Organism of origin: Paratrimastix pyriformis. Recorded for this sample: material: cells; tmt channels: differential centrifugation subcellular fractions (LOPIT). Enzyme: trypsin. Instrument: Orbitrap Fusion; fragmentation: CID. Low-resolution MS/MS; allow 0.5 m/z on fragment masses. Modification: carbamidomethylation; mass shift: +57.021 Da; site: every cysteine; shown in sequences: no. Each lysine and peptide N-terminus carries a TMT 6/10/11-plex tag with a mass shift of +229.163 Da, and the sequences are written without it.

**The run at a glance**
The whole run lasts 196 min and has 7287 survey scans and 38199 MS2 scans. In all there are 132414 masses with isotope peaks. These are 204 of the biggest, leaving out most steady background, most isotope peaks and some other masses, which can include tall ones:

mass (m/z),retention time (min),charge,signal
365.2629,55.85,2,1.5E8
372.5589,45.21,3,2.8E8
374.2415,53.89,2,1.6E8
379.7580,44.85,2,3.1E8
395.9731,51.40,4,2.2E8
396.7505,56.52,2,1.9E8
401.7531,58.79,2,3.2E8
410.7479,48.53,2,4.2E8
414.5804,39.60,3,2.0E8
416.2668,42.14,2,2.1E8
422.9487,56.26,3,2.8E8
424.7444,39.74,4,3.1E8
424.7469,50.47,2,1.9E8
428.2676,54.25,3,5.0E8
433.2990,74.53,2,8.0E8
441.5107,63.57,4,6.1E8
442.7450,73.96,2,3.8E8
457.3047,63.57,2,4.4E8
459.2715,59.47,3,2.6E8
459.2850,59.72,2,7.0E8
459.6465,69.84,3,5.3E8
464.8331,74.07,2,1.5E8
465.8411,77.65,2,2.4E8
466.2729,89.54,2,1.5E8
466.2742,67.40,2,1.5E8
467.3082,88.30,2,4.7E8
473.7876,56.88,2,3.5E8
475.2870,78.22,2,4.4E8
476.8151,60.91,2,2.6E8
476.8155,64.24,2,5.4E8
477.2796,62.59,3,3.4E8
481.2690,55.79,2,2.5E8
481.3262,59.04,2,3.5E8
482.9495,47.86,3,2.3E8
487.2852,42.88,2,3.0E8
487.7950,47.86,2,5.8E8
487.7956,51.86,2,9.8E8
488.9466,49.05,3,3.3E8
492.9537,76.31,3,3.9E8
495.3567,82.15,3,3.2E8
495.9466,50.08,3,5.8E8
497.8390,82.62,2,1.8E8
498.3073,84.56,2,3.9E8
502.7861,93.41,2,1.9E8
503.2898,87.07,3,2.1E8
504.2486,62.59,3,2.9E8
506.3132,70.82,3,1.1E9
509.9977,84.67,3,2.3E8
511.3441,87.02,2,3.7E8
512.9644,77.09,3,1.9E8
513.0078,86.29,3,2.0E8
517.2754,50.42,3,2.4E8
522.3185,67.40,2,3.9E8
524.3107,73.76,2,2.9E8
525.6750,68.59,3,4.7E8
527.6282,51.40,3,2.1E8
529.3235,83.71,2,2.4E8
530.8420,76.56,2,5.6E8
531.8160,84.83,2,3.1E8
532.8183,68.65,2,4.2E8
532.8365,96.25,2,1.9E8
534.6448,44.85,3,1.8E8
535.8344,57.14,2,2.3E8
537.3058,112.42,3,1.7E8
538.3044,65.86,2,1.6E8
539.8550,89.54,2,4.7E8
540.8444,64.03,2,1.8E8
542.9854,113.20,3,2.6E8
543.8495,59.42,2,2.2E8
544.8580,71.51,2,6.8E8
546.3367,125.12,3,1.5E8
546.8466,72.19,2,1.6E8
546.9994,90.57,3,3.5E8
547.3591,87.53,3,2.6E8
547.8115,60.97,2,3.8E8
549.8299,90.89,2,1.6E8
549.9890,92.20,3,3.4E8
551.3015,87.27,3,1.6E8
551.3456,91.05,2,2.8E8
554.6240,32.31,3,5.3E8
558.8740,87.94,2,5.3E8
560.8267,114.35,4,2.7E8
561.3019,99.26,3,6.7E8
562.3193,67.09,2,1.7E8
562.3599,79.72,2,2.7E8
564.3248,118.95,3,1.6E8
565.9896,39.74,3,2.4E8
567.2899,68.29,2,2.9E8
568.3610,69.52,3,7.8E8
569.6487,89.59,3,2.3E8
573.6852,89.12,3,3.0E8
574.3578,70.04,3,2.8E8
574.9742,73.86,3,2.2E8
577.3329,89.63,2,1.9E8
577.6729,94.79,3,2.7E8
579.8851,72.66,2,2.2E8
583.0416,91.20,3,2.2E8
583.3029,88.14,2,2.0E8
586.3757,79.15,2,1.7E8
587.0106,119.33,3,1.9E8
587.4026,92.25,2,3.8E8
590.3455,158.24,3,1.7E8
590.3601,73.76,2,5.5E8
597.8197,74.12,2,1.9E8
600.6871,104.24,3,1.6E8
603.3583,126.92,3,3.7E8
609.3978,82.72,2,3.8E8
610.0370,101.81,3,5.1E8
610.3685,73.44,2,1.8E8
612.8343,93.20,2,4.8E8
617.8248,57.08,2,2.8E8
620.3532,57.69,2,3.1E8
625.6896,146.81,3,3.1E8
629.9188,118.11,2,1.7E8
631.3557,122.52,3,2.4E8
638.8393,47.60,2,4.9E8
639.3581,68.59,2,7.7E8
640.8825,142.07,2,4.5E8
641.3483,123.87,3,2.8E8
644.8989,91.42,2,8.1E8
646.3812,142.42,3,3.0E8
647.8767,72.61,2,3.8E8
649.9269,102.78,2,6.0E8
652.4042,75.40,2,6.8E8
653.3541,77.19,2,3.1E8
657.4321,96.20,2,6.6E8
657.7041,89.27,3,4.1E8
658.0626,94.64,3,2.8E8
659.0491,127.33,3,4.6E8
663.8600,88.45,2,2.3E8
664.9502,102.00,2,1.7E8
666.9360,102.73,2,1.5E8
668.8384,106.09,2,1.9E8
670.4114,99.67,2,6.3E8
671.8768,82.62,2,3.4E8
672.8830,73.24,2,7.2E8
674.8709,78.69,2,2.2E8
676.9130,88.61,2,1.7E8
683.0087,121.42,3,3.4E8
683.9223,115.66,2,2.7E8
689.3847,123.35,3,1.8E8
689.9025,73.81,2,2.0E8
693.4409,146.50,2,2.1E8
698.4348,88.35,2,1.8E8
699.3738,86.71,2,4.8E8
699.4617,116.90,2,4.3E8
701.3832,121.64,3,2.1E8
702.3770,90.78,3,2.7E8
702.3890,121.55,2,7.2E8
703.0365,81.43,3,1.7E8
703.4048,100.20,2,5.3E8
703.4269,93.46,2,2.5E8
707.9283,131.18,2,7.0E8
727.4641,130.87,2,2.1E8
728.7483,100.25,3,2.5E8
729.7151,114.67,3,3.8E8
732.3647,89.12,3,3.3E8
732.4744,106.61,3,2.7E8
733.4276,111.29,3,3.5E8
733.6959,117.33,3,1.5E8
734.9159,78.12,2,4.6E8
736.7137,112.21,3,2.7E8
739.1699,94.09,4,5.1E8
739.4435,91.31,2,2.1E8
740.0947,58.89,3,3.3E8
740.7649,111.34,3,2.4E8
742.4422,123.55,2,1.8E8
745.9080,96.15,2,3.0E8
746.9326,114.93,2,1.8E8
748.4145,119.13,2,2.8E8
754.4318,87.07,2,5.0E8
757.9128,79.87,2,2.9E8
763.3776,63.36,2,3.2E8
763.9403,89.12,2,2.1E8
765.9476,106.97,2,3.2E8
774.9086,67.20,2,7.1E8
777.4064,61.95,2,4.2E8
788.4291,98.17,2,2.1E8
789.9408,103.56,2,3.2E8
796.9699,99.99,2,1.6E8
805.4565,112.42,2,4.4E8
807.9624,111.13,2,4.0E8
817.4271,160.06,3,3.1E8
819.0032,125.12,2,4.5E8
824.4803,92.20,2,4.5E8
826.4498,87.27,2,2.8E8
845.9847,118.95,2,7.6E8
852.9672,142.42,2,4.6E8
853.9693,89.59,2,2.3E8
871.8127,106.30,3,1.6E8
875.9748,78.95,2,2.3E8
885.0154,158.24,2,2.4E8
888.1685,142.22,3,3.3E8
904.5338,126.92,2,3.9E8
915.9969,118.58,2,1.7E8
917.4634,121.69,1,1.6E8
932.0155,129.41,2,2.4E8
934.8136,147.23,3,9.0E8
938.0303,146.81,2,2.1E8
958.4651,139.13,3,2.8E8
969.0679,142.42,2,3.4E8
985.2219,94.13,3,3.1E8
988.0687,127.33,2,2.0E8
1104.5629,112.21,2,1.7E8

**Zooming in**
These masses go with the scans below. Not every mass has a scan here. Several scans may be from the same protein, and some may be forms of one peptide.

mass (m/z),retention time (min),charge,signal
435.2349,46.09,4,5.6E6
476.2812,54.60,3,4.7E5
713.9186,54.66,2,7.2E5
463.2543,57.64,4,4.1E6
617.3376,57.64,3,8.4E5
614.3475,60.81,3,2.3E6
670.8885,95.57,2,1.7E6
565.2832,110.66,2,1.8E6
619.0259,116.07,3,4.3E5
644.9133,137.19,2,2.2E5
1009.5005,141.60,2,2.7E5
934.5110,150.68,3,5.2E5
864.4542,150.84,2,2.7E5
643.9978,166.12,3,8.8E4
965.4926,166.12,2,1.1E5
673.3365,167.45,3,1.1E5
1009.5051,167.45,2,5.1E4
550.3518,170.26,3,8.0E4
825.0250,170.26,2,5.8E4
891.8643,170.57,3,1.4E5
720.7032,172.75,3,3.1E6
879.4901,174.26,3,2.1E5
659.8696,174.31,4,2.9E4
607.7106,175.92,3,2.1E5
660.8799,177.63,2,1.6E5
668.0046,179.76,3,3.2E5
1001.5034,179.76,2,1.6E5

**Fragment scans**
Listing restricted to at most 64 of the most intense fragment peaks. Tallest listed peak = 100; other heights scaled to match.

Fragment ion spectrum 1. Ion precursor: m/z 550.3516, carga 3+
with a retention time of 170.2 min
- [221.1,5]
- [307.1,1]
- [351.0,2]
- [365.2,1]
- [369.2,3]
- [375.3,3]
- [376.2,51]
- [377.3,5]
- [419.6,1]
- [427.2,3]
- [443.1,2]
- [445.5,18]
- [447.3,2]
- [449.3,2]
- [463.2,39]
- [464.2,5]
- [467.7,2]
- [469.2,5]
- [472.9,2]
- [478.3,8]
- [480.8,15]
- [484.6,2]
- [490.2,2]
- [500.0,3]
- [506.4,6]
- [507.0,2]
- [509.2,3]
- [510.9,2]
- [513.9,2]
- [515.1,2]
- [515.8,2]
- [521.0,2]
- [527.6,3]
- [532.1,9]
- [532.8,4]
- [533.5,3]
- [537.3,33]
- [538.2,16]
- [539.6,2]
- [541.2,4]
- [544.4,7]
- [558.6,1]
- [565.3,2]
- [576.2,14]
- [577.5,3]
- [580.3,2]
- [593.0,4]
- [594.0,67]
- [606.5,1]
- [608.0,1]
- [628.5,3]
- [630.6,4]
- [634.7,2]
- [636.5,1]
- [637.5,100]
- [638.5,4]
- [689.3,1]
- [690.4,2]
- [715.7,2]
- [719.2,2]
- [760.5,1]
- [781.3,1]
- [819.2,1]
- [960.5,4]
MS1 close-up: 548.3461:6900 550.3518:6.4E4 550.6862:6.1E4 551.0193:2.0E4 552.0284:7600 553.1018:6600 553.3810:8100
Sequences that fit:
- FAASLVAALLSK (confidence 99%)
Peaks accounted for: 376.2 = y1, 463.2 = y2, 576.2 = y3, 445.5 = b7(2+), 960.5 = b8, 480.8 = b8(2+), 537.3 = b9(2+), 594.0 = b10(2+), 637.5 = b11(2+), 464.2 = y2+i

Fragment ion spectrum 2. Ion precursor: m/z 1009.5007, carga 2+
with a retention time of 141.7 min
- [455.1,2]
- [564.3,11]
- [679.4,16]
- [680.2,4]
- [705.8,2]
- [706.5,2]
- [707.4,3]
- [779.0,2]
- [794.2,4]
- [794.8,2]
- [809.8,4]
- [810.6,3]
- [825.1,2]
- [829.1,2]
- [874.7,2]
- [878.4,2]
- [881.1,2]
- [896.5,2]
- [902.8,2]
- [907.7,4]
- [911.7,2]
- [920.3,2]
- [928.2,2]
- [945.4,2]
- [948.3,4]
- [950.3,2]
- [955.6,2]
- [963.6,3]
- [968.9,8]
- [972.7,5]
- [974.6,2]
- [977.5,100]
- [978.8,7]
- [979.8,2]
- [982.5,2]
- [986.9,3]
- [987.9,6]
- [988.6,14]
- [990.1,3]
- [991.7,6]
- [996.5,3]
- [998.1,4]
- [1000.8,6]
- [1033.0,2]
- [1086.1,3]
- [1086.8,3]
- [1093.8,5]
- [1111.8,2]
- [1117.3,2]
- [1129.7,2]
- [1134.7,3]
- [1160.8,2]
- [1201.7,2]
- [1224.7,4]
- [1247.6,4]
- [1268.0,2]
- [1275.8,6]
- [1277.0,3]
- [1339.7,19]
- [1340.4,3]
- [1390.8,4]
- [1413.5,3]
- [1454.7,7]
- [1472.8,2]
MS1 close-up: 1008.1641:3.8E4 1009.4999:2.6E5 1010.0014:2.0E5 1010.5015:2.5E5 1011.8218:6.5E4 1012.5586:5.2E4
Sequences that fit:
- AMAIM(+15.99)NSFIN(+0.98)DIFER (confidence 30%)
- AM(+15.99)AIMNSFIN(+0.98)DIFER (confidence 10%)
Peaks accounted for, taking the likeliest candidate: 564.3 = y4, 679.4 = y5, 1224.7 = b9, 1339.7 = b10, 1454.7 = b11, 680.2 = y5+i

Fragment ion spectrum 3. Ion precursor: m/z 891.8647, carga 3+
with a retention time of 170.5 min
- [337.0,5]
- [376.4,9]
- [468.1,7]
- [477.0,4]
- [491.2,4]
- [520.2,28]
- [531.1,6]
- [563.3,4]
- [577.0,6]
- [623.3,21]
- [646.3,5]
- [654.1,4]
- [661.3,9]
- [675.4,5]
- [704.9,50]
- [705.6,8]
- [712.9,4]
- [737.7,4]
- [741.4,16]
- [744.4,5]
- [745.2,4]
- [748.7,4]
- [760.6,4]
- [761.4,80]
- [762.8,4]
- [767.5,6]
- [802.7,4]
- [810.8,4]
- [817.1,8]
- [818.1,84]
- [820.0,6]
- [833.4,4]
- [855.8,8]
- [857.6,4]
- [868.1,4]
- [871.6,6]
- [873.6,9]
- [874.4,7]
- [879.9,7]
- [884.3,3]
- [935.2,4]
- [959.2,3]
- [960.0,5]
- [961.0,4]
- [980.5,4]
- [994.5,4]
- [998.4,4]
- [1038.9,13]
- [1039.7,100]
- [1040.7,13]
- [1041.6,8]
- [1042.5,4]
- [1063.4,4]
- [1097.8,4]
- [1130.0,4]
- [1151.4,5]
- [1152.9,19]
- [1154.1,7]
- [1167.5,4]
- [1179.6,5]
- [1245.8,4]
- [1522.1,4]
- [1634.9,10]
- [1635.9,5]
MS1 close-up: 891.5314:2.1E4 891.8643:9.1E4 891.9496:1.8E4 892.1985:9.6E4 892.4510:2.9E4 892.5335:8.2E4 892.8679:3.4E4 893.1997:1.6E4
Sequences that fit:
- GAVAFSQQVAGYLLPPLAAITK (confidence 90%)
Peaks accounted for: 376.4 = y1, 661.3 = y4, 1039.7 = y8, 520.2 = y8(2+), 1152.9 = y9, 577.0 = y9(2+), 675.4 = b5, 1245.8 = b11, 623.3 = b11(2+), 704.9 = b12(2+), 761.4 = b13(2+), 1634.9 = b14, 818.1 = b14(2+), 744.4 = b6-H2O, 873.6 = b7-NH3, 857.6 = b15-H2O(2+), 1040.7 = y8+i, 1635.9 = b14+i

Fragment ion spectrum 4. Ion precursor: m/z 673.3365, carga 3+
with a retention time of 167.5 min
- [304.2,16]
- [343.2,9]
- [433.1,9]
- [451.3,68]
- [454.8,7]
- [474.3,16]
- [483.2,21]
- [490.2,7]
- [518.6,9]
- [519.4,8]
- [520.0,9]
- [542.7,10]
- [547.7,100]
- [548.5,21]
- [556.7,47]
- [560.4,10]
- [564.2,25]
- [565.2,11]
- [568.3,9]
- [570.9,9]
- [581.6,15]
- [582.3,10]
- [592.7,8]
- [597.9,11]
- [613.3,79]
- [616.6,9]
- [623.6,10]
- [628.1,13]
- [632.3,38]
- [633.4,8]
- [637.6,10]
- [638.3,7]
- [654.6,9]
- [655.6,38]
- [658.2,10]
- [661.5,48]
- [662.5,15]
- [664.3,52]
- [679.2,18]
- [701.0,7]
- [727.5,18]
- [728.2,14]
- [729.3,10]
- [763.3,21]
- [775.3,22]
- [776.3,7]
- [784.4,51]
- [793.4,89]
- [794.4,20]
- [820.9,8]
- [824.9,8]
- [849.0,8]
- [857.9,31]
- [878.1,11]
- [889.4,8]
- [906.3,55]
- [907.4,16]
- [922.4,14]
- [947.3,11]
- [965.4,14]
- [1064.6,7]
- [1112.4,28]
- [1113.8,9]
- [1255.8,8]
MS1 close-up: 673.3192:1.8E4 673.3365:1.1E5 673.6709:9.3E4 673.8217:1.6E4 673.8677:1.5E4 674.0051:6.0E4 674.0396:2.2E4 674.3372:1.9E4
Sequences that fit:
- AM(+15.99)AIMN(+0.98)SFINDIFER (confidence 95%)
Peaks accounted for: 304.2 = y2, 451.3 = y3, 564.2 = y4, 679.2 = y5, 793.4 = y6, 906.3 = y7, 570.9 = y9(2+), 628.1 = y10(2+), 632.3 = b4, 763.3 = b5, 965.4 = b7, 483.2 = b7(2+), 1112.4 = b8, 556.7 = b8(2+), 613.3 = b9(2+), 728.2 = b11(2+), 784.4 = b12(2+), 857.9 = b13(2+), 922.4 = b14(2+), 433.1 = y3-H2O, 889.4 = y7-NH3, 474.3 = b7-H2O(2+), 547.7 = b8-H2O(2+), 661.5 = b10-H2O(2+), 849.0 = b13-H2O(2+), 775.3 = y6-H2O or b12-H2O(2+), 565.2 = y4+i, 633.4 = b4+i, 794.4 = y6+i, 907.4 = y7+i

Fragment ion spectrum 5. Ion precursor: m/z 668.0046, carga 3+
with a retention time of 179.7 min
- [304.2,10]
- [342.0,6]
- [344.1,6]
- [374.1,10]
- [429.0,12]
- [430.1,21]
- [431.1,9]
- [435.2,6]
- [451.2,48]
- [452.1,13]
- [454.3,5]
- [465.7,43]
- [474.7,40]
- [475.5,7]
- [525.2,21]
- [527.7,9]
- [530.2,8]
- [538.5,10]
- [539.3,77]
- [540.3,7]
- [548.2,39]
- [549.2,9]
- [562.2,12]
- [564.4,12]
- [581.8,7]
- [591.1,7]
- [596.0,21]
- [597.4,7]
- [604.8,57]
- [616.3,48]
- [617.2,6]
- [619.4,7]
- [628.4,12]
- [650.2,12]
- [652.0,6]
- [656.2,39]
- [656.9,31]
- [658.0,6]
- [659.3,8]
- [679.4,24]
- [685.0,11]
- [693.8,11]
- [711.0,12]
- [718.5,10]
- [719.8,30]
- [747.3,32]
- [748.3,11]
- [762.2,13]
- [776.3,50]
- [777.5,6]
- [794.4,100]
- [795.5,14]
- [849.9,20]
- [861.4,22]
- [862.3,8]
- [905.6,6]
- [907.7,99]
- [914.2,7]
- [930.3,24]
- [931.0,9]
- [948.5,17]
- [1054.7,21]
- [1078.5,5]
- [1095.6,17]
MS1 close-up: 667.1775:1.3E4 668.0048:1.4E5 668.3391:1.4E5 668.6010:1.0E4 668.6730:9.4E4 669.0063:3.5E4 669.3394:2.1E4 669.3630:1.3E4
Compared with scan 4, this peptide measures about 16.00 Da lighter. Recurring here: that scan's y2, y3, y4, y5 and y10(2+). Shifted by that mass, divided by the ion's charge: scan 4's b4 to 616.3, b5 to 747.3, b7(2+) to 474.7, b8(2+) to 548.2, b11(2+) to 719.8.
Sequences that fit:
- AMAIMNSFIN(+0.98)DIFER (confidence 99%)
Peaks accounted for: 304.2 = y2, 451.2 = y3, 564.4 = y4, 679.4 = y5, 794.4 = y6, 907.7 = y7, 454.3 = y7(2+), 1054.7 = y8, 527.7 = y8(2+), 628.4 = y10(2+), 693.8 = y11(2+), 616.3 = b4, 747.3 = b5, 861.4 = b6, 948.5 = b7, 474.7 = b7(2+), 1095.6 = b8, 548.2 = b8(2+), 604.8 = b9(2+), 719.8 = b11(2+), 776.3 = b12(2+), 849.9 = b13(2+), 619.4 = y10-H2O(2+), 685.0 = y11-H2O(2+), 465.7 = b7-H2O(2+), 1078.5 = b8-NH3, 539.3 = b8-H2O(2+), 596.0 = b9-H2O(2+), 711.0 = b11-H2O(2+), 905.6 = b14-H2O(2+), 452.1 = y3+i, 617.2 = b4+i, 748.3 = b5+i, 795.5 = y6+i, 862.3 = b6+i

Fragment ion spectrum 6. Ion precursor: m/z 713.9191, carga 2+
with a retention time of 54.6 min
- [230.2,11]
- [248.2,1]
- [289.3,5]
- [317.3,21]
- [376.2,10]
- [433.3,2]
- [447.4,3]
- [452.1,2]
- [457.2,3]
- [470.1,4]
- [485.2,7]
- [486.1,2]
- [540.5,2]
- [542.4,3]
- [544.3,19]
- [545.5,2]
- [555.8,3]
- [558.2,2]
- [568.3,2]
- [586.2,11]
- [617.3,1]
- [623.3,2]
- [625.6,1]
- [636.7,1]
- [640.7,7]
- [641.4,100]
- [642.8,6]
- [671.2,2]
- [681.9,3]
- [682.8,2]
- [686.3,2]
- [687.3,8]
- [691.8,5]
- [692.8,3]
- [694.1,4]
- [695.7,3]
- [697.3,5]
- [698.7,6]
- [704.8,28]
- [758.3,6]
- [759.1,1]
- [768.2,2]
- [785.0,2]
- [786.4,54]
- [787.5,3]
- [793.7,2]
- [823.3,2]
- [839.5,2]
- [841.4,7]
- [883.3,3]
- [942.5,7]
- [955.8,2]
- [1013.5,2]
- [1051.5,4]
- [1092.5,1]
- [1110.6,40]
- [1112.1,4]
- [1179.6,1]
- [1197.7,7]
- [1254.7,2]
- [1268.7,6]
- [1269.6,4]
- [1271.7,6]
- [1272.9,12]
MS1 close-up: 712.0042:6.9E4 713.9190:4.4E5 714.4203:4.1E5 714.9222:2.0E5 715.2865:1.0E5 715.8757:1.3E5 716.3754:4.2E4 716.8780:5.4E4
Sequences that fit:
- SPATEAPPAK (confidence 99%)
Peaks accounted for: 376.2 = y1, 544.3 = y3, 641.4 = y4, 841.4 = y6, 942.5 = y7, 1110.6 = y9, 555.8 = y9(2+), 317.3 = b1, 485.2 = b3, 586.2 = b4, 786.4 = b6, 883.3 = b7, 1051.5 = b9, 623.3 = y4-H2O, 568.3 = b4-H2O, 697.3 = b5-H2O, 289.3 = a1, 457.2 = a3, 558.2 = a4, 687.3 = a5, 758.3 = a6, 704.8 = parent-H2O(2+), 486.1 = b3+i, 545.5 = y3+i, 787.5 = b6+i

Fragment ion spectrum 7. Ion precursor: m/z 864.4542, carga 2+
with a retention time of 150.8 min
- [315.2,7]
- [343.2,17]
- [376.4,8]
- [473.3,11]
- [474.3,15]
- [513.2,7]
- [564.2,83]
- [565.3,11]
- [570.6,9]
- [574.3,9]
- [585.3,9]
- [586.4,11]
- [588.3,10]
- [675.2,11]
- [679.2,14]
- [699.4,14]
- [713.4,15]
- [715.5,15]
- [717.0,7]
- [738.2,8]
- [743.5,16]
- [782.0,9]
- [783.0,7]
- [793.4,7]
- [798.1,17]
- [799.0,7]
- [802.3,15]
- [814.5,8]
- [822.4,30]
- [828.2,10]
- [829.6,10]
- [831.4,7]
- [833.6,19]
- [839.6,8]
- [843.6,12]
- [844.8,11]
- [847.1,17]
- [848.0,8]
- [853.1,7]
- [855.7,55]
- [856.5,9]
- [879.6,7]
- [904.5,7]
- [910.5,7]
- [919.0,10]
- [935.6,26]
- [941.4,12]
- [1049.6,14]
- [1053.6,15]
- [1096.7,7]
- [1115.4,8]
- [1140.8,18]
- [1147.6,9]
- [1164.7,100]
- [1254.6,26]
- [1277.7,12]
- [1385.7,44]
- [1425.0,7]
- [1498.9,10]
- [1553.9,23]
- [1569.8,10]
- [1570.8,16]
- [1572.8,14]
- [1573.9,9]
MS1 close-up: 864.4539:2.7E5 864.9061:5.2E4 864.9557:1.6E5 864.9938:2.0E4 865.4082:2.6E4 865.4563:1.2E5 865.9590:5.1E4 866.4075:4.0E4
Against scan 4, the neutral mass is about 290.09 Da lighter. Recurring here: that scan's y4, y5 and y6. Shifted by that mass: scan 4's b8 to 822.4 (b5 here).
Sequences that fit:
- IMNSFINDIFER (confidence 99%)
Peaks accounted for: 564.2 = y4, 679.2 = y5, 793.4 = y6, 1053.6 = y8, 1254.6 = y10, 1385.7 = y11, 343.2 = b1, 474.3 = b2, 588.3 = b3, 822.4 = b5, 935.6 = b6, 1049.6 = b7, 1164.7 = b8, 1277.7 = b9, 1425.0 = b10, 1553.9 = b11, 1147.6 = b8-NH3, 315.2 = a1, 855.7 = parent-H2O(2+), 565.3 = y4+i

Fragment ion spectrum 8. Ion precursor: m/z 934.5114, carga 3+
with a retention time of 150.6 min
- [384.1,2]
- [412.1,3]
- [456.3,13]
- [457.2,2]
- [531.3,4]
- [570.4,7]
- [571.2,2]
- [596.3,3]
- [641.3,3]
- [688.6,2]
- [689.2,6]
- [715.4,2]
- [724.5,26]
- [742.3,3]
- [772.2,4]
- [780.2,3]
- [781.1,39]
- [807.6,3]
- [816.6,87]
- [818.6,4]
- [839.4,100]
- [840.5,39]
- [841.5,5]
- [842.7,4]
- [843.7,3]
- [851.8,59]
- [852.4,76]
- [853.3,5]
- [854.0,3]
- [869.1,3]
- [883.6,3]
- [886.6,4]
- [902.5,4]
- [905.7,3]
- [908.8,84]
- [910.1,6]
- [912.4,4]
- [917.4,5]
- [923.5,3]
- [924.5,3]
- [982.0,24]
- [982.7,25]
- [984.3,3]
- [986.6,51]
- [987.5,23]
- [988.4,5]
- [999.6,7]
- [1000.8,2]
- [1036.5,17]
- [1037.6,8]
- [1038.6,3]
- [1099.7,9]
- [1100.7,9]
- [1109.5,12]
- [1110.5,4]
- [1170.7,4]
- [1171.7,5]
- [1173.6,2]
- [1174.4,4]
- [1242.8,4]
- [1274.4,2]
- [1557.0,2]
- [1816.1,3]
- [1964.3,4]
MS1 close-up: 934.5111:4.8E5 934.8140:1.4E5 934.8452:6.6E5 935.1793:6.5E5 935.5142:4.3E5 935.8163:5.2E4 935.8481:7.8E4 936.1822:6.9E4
Sequences that fit:
- DGPAPQQLPGDAALAALFPTGQPALR (confidence 90%)
Peaks accounted for: 456.3 = y4, 641.3 = y6, 742.3 = y7, 839.4 = y8, 986.6 = y9, 1099.7 = y10, 1170.7 = y11, 883.6 = y18(2+), 570.4 = b4, 923.5 = b7, 1036.5 = b8, 724.5 = b13(2+), 781.1 = b14(2+), 816.6 = b15(2+), 852.4 = b16(2+), 1816.1 = b17, 908.8 = b17(2+), 982.0 = b18(2+), 1109.5 = b21(2+), 715.4 = b13-H2O(2+), 772.2 = b14-H2O(2+), 807.6 = b15-H2O(2+), 1100.7 = b21-H2O(2+), 457.2 = y4+i, 571.2 = b4+i, 840.5 = y8+i, 987.5 = y9+i, 1037.6 = b8+i

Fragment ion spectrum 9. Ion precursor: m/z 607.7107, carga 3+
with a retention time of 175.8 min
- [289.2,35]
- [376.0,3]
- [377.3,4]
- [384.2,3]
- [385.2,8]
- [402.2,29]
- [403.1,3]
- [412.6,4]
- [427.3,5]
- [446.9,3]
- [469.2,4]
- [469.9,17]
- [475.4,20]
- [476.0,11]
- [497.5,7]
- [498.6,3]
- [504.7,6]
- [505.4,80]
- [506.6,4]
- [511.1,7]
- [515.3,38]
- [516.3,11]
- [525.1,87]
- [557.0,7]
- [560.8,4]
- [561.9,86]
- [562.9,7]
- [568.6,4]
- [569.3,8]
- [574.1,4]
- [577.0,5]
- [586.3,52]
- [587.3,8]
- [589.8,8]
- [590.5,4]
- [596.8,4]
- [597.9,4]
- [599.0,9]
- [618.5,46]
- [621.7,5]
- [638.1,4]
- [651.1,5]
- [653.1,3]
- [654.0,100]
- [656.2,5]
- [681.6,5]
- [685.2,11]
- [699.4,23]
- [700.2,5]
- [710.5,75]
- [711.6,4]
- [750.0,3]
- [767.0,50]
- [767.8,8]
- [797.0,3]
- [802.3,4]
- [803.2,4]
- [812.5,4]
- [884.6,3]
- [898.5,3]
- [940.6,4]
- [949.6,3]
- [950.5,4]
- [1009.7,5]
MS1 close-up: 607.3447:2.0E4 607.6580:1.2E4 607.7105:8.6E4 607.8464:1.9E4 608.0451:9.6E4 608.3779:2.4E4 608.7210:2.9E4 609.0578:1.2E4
Sequences that fit:
- EVVAGPVGALLAILNR (confidence 99%)
Peaks accounted for: 289.2 = y2, 402.2 = y3, 515.3 = y4, 586.3 = y5, 699.4 = y6, 812.5 = y7, 940.6 = y9, 469.9 = b8(2+), 505.4 = b9(2+), 561.9 = b10(2+), 618.5 = b11(2+), 654.0 = b12(2+), 710.5 = b13(2+), 767.0 = b14(2+), 384.2 = y3-H2O, 403.1 = y3+i, 516.3 = y4+i, 587.3 = y5+i

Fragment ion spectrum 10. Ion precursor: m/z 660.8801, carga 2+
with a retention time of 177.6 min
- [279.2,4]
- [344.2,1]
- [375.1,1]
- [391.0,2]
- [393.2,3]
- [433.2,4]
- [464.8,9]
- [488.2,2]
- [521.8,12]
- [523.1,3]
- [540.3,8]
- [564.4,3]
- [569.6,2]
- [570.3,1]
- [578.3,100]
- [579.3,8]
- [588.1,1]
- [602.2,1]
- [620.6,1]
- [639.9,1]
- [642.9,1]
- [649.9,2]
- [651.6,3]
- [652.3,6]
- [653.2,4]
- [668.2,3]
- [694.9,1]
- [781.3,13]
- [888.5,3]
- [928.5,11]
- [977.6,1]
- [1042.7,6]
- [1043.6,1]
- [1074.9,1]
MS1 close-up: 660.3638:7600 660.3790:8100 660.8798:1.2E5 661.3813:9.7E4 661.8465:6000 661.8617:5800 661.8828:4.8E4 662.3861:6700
Sequences that fit:
- NPVQLFNLF (confidence 95%)
Peaks accounted for: 279.2 = y2, 393.2 = y3, 668.2 = b4, 928.5 = b6, 1042.7 = b7, 781.3 = y6 or b5, 1043.6 = b7+i

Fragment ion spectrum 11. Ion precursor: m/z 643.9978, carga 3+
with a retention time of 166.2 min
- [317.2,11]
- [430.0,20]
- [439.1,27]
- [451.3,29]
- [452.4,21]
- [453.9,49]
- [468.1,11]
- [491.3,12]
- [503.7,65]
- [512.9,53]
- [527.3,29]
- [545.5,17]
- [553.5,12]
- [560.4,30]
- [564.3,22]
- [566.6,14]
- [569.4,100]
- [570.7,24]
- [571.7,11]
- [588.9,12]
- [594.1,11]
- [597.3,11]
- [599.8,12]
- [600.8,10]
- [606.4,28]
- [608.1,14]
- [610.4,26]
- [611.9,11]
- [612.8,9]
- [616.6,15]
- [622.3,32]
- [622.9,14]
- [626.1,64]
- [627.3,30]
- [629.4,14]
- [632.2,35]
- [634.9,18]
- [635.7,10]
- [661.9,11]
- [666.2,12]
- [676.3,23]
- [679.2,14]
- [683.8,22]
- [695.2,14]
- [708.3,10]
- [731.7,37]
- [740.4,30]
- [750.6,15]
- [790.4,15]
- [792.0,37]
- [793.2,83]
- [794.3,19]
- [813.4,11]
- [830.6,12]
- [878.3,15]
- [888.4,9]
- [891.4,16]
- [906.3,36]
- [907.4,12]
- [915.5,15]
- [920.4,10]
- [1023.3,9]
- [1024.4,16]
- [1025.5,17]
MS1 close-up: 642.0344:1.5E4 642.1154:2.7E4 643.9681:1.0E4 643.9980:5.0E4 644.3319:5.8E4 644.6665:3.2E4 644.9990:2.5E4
Relative to scan 7, this peptide measures about 202.08 Da heavier. Shared peaks include scan 7's y4, y5 and y6. Shifted by that mass: scan 7's b2 to 676.3 (b4 here), b3 to 790.4 (b5 here), b5 to 1024.4 (b7 here).
Sequences that fit:
- MAIMNSFINDIFER (confidence 99%)
Peaks accounted for: 451.3 = y3, 564.3 = y4, 679.2 = y5, 793.2 = y6, 906.3 = y7, 453.9 = y7(2+), 676.3 = b4, 790.4 = b5, 1024.4 = b7, 512.9 = b7(2+), 569.4 = b8(2+), 626.1 = b9(2+), 683.8 = b10(2+), 740.4 = b11(2+), 878.3 = b13(2+), 503.7 = b7-H2O(2+), 527.3 = y8(2+) or b3-H2O, 794.3 = y6+i, 907.4 = y7+i

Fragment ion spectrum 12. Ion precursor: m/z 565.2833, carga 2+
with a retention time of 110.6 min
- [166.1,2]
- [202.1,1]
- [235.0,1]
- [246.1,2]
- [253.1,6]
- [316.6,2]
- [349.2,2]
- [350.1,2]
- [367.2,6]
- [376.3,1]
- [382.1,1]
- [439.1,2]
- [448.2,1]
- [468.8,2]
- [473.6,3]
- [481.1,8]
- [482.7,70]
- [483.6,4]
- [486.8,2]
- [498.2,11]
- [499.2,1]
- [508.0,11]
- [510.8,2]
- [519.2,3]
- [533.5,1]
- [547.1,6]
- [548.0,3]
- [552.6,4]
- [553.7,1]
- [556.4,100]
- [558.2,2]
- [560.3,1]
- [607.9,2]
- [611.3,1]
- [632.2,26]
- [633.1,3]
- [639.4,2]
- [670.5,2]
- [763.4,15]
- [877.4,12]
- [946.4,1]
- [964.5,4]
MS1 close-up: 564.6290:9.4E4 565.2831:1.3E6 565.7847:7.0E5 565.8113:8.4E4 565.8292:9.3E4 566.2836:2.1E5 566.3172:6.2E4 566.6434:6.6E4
Sequences that fit:
- AM(+15.99)AIMNSF (confidence 99%)
Peaks accounted for: 166.1 = y1, 253.1 = y2, 367.2 = y3, 498.2 = y4, 519.2 = b3, 632.2 = b4, 763.4 = b5, 877.4 = b6, 964.5 = b7, 349.2 = y3-H2O, 481.1 = y4-NH3, 556.4 = parent-H2O(2+), 499.2 = y4+i, 633.1 = b4+i

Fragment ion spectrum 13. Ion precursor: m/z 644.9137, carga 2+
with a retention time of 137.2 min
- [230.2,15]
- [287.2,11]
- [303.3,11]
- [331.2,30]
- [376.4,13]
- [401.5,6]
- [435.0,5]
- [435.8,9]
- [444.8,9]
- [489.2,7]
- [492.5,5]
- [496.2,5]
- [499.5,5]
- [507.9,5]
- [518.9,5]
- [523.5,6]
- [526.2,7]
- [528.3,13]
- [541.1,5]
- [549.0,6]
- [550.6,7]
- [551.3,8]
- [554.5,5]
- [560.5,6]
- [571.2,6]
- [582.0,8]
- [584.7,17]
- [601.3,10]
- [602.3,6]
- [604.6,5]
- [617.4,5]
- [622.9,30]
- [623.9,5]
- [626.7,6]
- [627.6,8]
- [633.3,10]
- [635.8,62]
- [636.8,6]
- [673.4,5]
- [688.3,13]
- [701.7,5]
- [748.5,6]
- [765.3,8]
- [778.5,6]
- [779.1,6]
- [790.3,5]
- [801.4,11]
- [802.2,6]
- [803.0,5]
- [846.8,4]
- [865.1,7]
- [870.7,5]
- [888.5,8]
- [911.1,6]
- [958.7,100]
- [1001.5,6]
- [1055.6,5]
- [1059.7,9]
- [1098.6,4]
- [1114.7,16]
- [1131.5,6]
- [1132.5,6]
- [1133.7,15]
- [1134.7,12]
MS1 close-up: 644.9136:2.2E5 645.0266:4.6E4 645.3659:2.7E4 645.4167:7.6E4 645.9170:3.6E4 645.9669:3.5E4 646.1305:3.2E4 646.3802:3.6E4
Sequences that fit:
- TPLFISLLR (confidence 99%)
Peaks accounted for: 401.5 = y3, 601.3 = y5, 748.5 = y6, 958.7 = y8, 331.2 = b1, 688.3 = b4, 801.4 = b5, 888.5 = b6, 1001.5 = b7, 1114.7 = b8, 523.5 = b3-H2O, 303.3 = a1, 635.8 = parent-H2O(2+), 802.2 = b5+i

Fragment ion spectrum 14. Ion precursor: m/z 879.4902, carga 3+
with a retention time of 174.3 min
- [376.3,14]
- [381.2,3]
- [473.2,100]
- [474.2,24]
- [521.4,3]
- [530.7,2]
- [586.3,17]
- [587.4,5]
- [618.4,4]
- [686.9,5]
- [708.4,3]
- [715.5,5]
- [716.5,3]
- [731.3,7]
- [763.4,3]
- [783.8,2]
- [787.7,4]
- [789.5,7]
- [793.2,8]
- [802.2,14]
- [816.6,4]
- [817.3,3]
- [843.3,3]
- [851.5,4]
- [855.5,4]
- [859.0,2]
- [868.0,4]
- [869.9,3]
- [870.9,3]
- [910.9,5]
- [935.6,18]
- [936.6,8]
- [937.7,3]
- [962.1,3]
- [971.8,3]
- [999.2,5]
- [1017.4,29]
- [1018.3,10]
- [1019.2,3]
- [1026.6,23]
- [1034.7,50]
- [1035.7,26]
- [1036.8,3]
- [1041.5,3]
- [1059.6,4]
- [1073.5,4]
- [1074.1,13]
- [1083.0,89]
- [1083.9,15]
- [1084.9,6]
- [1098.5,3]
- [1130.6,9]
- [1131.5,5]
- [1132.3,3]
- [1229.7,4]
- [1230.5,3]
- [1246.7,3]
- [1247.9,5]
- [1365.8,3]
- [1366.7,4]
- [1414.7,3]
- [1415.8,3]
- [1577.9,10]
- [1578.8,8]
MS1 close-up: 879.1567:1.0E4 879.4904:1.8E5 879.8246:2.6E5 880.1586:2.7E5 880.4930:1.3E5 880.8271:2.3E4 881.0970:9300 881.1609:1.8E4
Sequences that fit:
- QFLLGFVPDPAYWGTEIPK (confidence 99%)
Peaks accounted for: 376.3 = y1, 473.2 = y2, 586.3 = y3, 715.5 = y4, 816.6 = y5, 1059.6 = y7, 802.2 = y12(2+), 851.5 = y13(2+), 618.4 = b3, 731.3 = b4, 935.6 = b6, 1034.7 = b7, 1246.7 = b9, 1414.7 = b11, 1577.9 = b12, 789.5 = b12(2+), 910.9 = b14(2+), 1083.0 = b17(2+), 855.5 = y6-H2O, 793.2 = y12-H2O(2+), 474.2 = y2+i, 587.4 = y3+i, 716.5 = y4+i, 936.6 = b6+i, 1035.7 = b7+i, 1578.8 = b12+i

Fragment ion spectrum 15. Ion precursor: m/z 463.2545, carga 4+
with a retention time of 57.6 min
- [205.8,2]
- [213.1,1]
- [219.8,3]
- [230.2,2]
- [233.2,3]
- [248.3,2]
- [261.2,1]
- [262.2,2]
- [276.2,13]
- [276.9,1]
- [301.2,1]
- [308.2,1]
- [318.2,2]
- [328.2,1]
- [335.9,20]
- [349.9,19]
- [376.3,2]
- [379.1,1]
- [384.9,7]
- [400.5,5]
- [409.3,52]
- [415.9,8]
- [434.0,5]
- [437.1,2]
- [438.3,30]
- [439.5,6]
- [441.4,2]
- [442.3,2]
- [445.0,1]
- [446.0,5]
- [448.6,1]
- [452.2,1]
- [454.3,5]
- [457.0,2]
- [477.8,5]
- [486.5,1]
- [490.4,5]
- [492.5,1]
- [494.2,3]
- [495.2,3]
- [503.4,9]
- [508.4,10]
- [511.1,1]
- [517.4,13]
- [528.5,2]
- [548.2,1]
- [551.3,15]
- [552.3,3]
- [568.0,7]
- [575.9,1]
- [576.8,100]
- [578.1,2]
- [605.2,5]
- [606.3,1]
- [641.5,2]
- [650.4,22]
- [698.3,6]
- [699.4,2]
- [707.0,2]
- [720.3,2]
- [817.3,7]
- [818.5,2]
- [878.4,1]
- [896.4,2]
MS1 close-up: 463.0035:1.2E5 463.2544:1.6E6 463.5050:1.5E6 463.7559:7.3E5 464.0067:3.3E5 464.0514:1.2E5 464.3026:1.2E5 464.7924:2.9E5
Sequences that fit:
- AHLFPTHPDDNK (confidence 99%)
Peaks accounted for: 376.3 = y1, 605.2 = y3, 720.3 = y4, 817.3 = y5, 409.3 = y5(2+), 477.8 = y6(2+), 576.8 = y8(2+), 650.4 = y9(2+), 707.0 = y10(2+), 438.3 = b2, 219.8 = b2(2+), 551.3 = b3, 276.2 = b3(2+), 698.3 = b4, 349.9 = b4(2+), 517.4 = b7(2+), 508.4 = b7-H2O(2+), 439.5 = b2+i, 552.3 = b3+i, 606.3 = y3+i, 699.4 = b4+i, 818.5 = y5+i

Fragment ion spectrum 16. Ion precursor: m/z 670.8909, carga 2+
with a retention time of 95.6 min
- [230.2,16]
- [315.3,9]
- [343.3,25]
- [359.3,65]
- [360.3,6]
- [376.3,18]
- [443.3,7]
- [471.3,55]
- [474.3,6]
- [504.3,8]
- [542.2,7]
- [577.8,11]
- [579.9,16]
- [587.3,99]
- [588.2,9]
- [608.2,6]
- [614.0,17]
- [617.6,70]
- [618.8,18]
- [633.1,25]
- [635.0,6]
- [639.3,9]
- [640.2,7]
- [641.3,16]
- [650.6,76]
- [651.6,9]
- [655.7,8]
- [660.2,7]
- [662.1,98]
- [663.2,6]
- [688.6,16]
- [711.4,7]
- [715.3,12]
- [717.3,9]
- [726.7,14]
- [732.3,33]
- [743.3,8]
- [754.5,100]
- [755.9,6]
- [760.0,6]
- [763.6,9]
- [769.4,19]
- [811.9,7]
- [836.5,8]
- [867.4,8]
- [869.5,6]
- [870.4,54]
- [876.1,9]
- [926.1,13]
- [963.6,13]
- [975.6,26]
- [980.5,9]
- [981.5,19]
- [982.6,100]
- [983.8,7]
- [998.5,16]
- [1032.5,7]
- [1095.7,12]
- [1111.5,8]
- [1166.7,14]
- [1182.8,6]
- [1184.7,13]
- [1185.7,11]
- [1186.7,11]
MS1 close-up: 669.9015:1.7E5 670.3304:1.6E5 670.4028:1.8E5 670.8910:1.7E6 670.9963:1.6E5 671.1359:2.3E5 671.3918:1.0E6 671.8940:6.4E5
Sequences that fit:
- LQPADLDIAR (confidence 99%)
Peaks accounted for: 359.3 = y3, 474.3 = y4, 587.3 = y5, 870.4 = y8, 998.5 = y9, 343.3 = b1, 471.3 = b2, 639.3 = b4, 754.5 = b5, 867.4 = b6, 982.6 = b7, 1095.7 = b8, 1166.7 = b9, 980.5 = y9-H2O, 981.5 = y9-NH3, 315.3 = a1, 443.3 = a2, 662.1 = parent-H2O(2+), 360.3 = y3+i, 588.2 = y5+i

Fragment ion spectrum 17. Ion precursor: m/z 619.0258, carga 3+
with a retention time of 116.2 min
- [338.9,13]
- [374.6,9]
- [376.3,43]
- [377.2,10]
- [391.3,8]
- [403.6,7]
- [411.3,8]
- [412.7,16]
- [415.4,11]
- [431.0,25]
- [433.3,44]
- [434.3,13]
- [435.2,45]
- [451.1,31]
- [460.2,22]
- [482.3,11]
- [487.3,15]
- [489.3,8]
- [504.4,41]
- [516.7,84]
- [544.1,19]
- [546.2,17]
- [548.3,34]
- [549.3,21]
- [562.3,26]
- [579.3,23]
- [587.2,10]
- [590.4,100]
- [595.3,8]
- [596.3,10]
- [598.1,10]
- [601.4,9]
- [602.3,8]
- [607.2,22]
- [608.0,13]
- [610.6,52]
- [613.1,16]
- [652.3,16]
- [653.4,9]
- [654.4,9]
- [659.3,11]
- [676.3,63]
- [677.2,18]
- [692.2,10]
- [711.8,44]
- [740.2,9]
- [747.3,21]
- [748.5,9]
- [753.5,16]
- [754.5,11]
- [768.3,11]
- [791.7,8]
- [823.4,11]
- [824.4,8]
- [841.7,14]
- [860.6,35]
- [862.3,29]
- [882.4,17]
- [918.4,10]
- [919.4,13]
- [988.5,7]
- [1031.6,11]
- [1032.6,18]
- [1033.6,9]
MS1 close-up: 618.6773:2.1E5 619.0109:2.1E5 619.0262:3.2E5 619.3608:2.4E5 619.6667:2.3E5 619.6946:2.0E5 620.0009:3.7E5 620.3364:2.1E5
Sequences that fit:
- SYVPAIIETGLAHVR (confidence 99%)
Peaks accounted for: 411.3 = y3, 482.3 = y4, 595.3 = y5, 652.3 = y6, 753.5 = y7, 882.4 = y8, 590.4 = y11(2+), 579.3 = b3, 676.3 = b4, 747.3 = b5, 860.6 = b6, 487.3 = b7(2+), 489.3 = y9-H2O(2+), 613.1 = parent-H2O(3+), 677.2 = b4+i, 748.5 = b5+i

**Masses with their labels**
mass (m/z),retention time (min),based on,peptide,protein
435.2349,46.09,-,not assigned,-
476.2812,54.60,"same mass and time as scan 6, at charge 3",SPATEAPPAK,Histone H2B (A0ABQ8UJD0)
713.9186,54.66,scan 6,SPATEAPPAK,Histone H2B (A0ABQ8UJD0)
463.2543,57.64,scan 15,AHLFPTHPDDNK,7-dehydrocholesterol reductase (A0ABQ8UTK4)
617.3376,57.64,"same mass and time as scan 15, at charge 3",AHLFPTHPDDNK,7-dehydrocholesterol reductase (A0ABQ8UTK4)
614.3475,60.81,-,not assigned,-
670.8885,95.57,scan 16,LQPADLDIAR,Exportin-1/Importin-beta-like domain-containing protein (A0ABQ8UFC4)
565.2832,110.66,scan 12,AM(+15.99)AIMNSF,Histone H2B (A0ABQ8UJD0)
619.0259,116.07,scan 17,SYVPAIIETGLAHVR,Exportin-1/Importin-beta-like domain-containing protein (A0ABQ8UFC4)
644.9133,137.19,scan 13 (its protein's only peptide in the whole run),TPLFISLLR,Myotubularin-related protein 14 (A0ABQ8UJV5) (rests on one peptide)
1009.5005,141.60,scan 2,AMAIM(+15.99)NSFIN(+0.98)DIFER (only a guess),"Histone H2B (A0ABQ8UJD0), if the peptide is right"
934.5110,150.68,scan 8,DGPAPQQLPGDAALAALFPTGQPALR,Exportin-1/Importin-beta-like domain-containing protein (A0ABQ8UFC4)
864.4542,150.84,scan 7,IMNSFINDIFER,Histone H2B (A0ABQ8UJD0)
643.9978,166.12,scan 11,MAIMNSFINDIFER,Histone H2B (A0ABQ8UJD0)
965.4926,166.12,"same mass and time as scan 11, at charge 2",MAIMNSFINDIFER,Histone H2B (A0ABQ8UJD0)
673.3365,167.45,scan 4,AM(+15.99)AIMN(+0.98)SFINDIFER,Histone H2B (A0ABQ8UJD0)
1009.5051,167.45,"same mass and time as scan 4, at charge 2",AM(+15.99)AIMN(+0.98)SFINDIFER,Histone H2B (A0ABQ8UJD0)
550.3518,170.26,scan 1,FAASLVAALLSK,Uncharacterized protein (A0ABQ8U5S0)
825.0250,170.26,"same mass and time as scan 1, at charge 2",FAASLVAALLSK,Uncharacterized protein (A0ABQ8U5S0)
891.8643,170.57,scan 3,GAVAFSQQVAGYLLPPLAAITK,Exportin-1/Importin-beta-like domain-containing protein (A0ABQ8UFC4)
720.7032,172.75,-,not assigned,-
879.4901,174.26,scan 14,QFLLGFVPDPAYWGTEIPK,Uncharacterized protein (A0ABQ8U5S0)
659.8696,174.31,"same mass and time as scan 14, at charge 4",QFLLGFVPDPAYWGTEIPK,Uncharacterized protein (A0ABQ8U5S0)
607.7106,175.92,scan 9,EVVAGPVGALLAILNR,Exportin-1/Importin-beta-like domain-containing protein (A0ABQ8UFC4)
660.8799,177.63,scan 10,NPVQLFNLF,7-dehydrocholesterol reductase (A0ABQ8UTK4)
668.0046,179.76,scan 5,AMAIMNSFIN(+0.98)DIFER,Histone H2B (A0ABQ8UJD0)
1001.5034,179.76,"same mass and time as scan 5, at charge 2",AMAIMNSFIN(+0.98)DIFER,Histone H2B (A0ABQ8UJD0)

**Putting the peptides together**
- Scans 1 and 14: 2 peptides of Uncharacterized protein (PAPYR_10519, A0ABQ8U5S0). These scans cover residues 354-372 and 380-391 of its 740 residues.
- Scans 3, 8, 9, 16 and 17: 5 peptides of Exportin-1/Importin-beta-like domain-containing protein (PAPYR_7513, A0ABQ8UFC4). These scans cover residues 417-438, 924-949, 974-989, 1080-1094 and 1100-1109 of its 1301 residues.
- Scans 4, 5, 6, 7, 11 and 12: 5 peptides of Histone H2B (PAPYR_3997, A0ABQ8UJD0). These scans cover residues 10-19 and 60-74 of its 127 residues. Scan 2 may belong here too.
- Scans 10 and 15: 2 peptides of 7-dehydrocholesterol reductase (PAPYR_1537, A0ABQ8UTK4). These scans cover residues 60-68 and 167-178 of its 446 residues.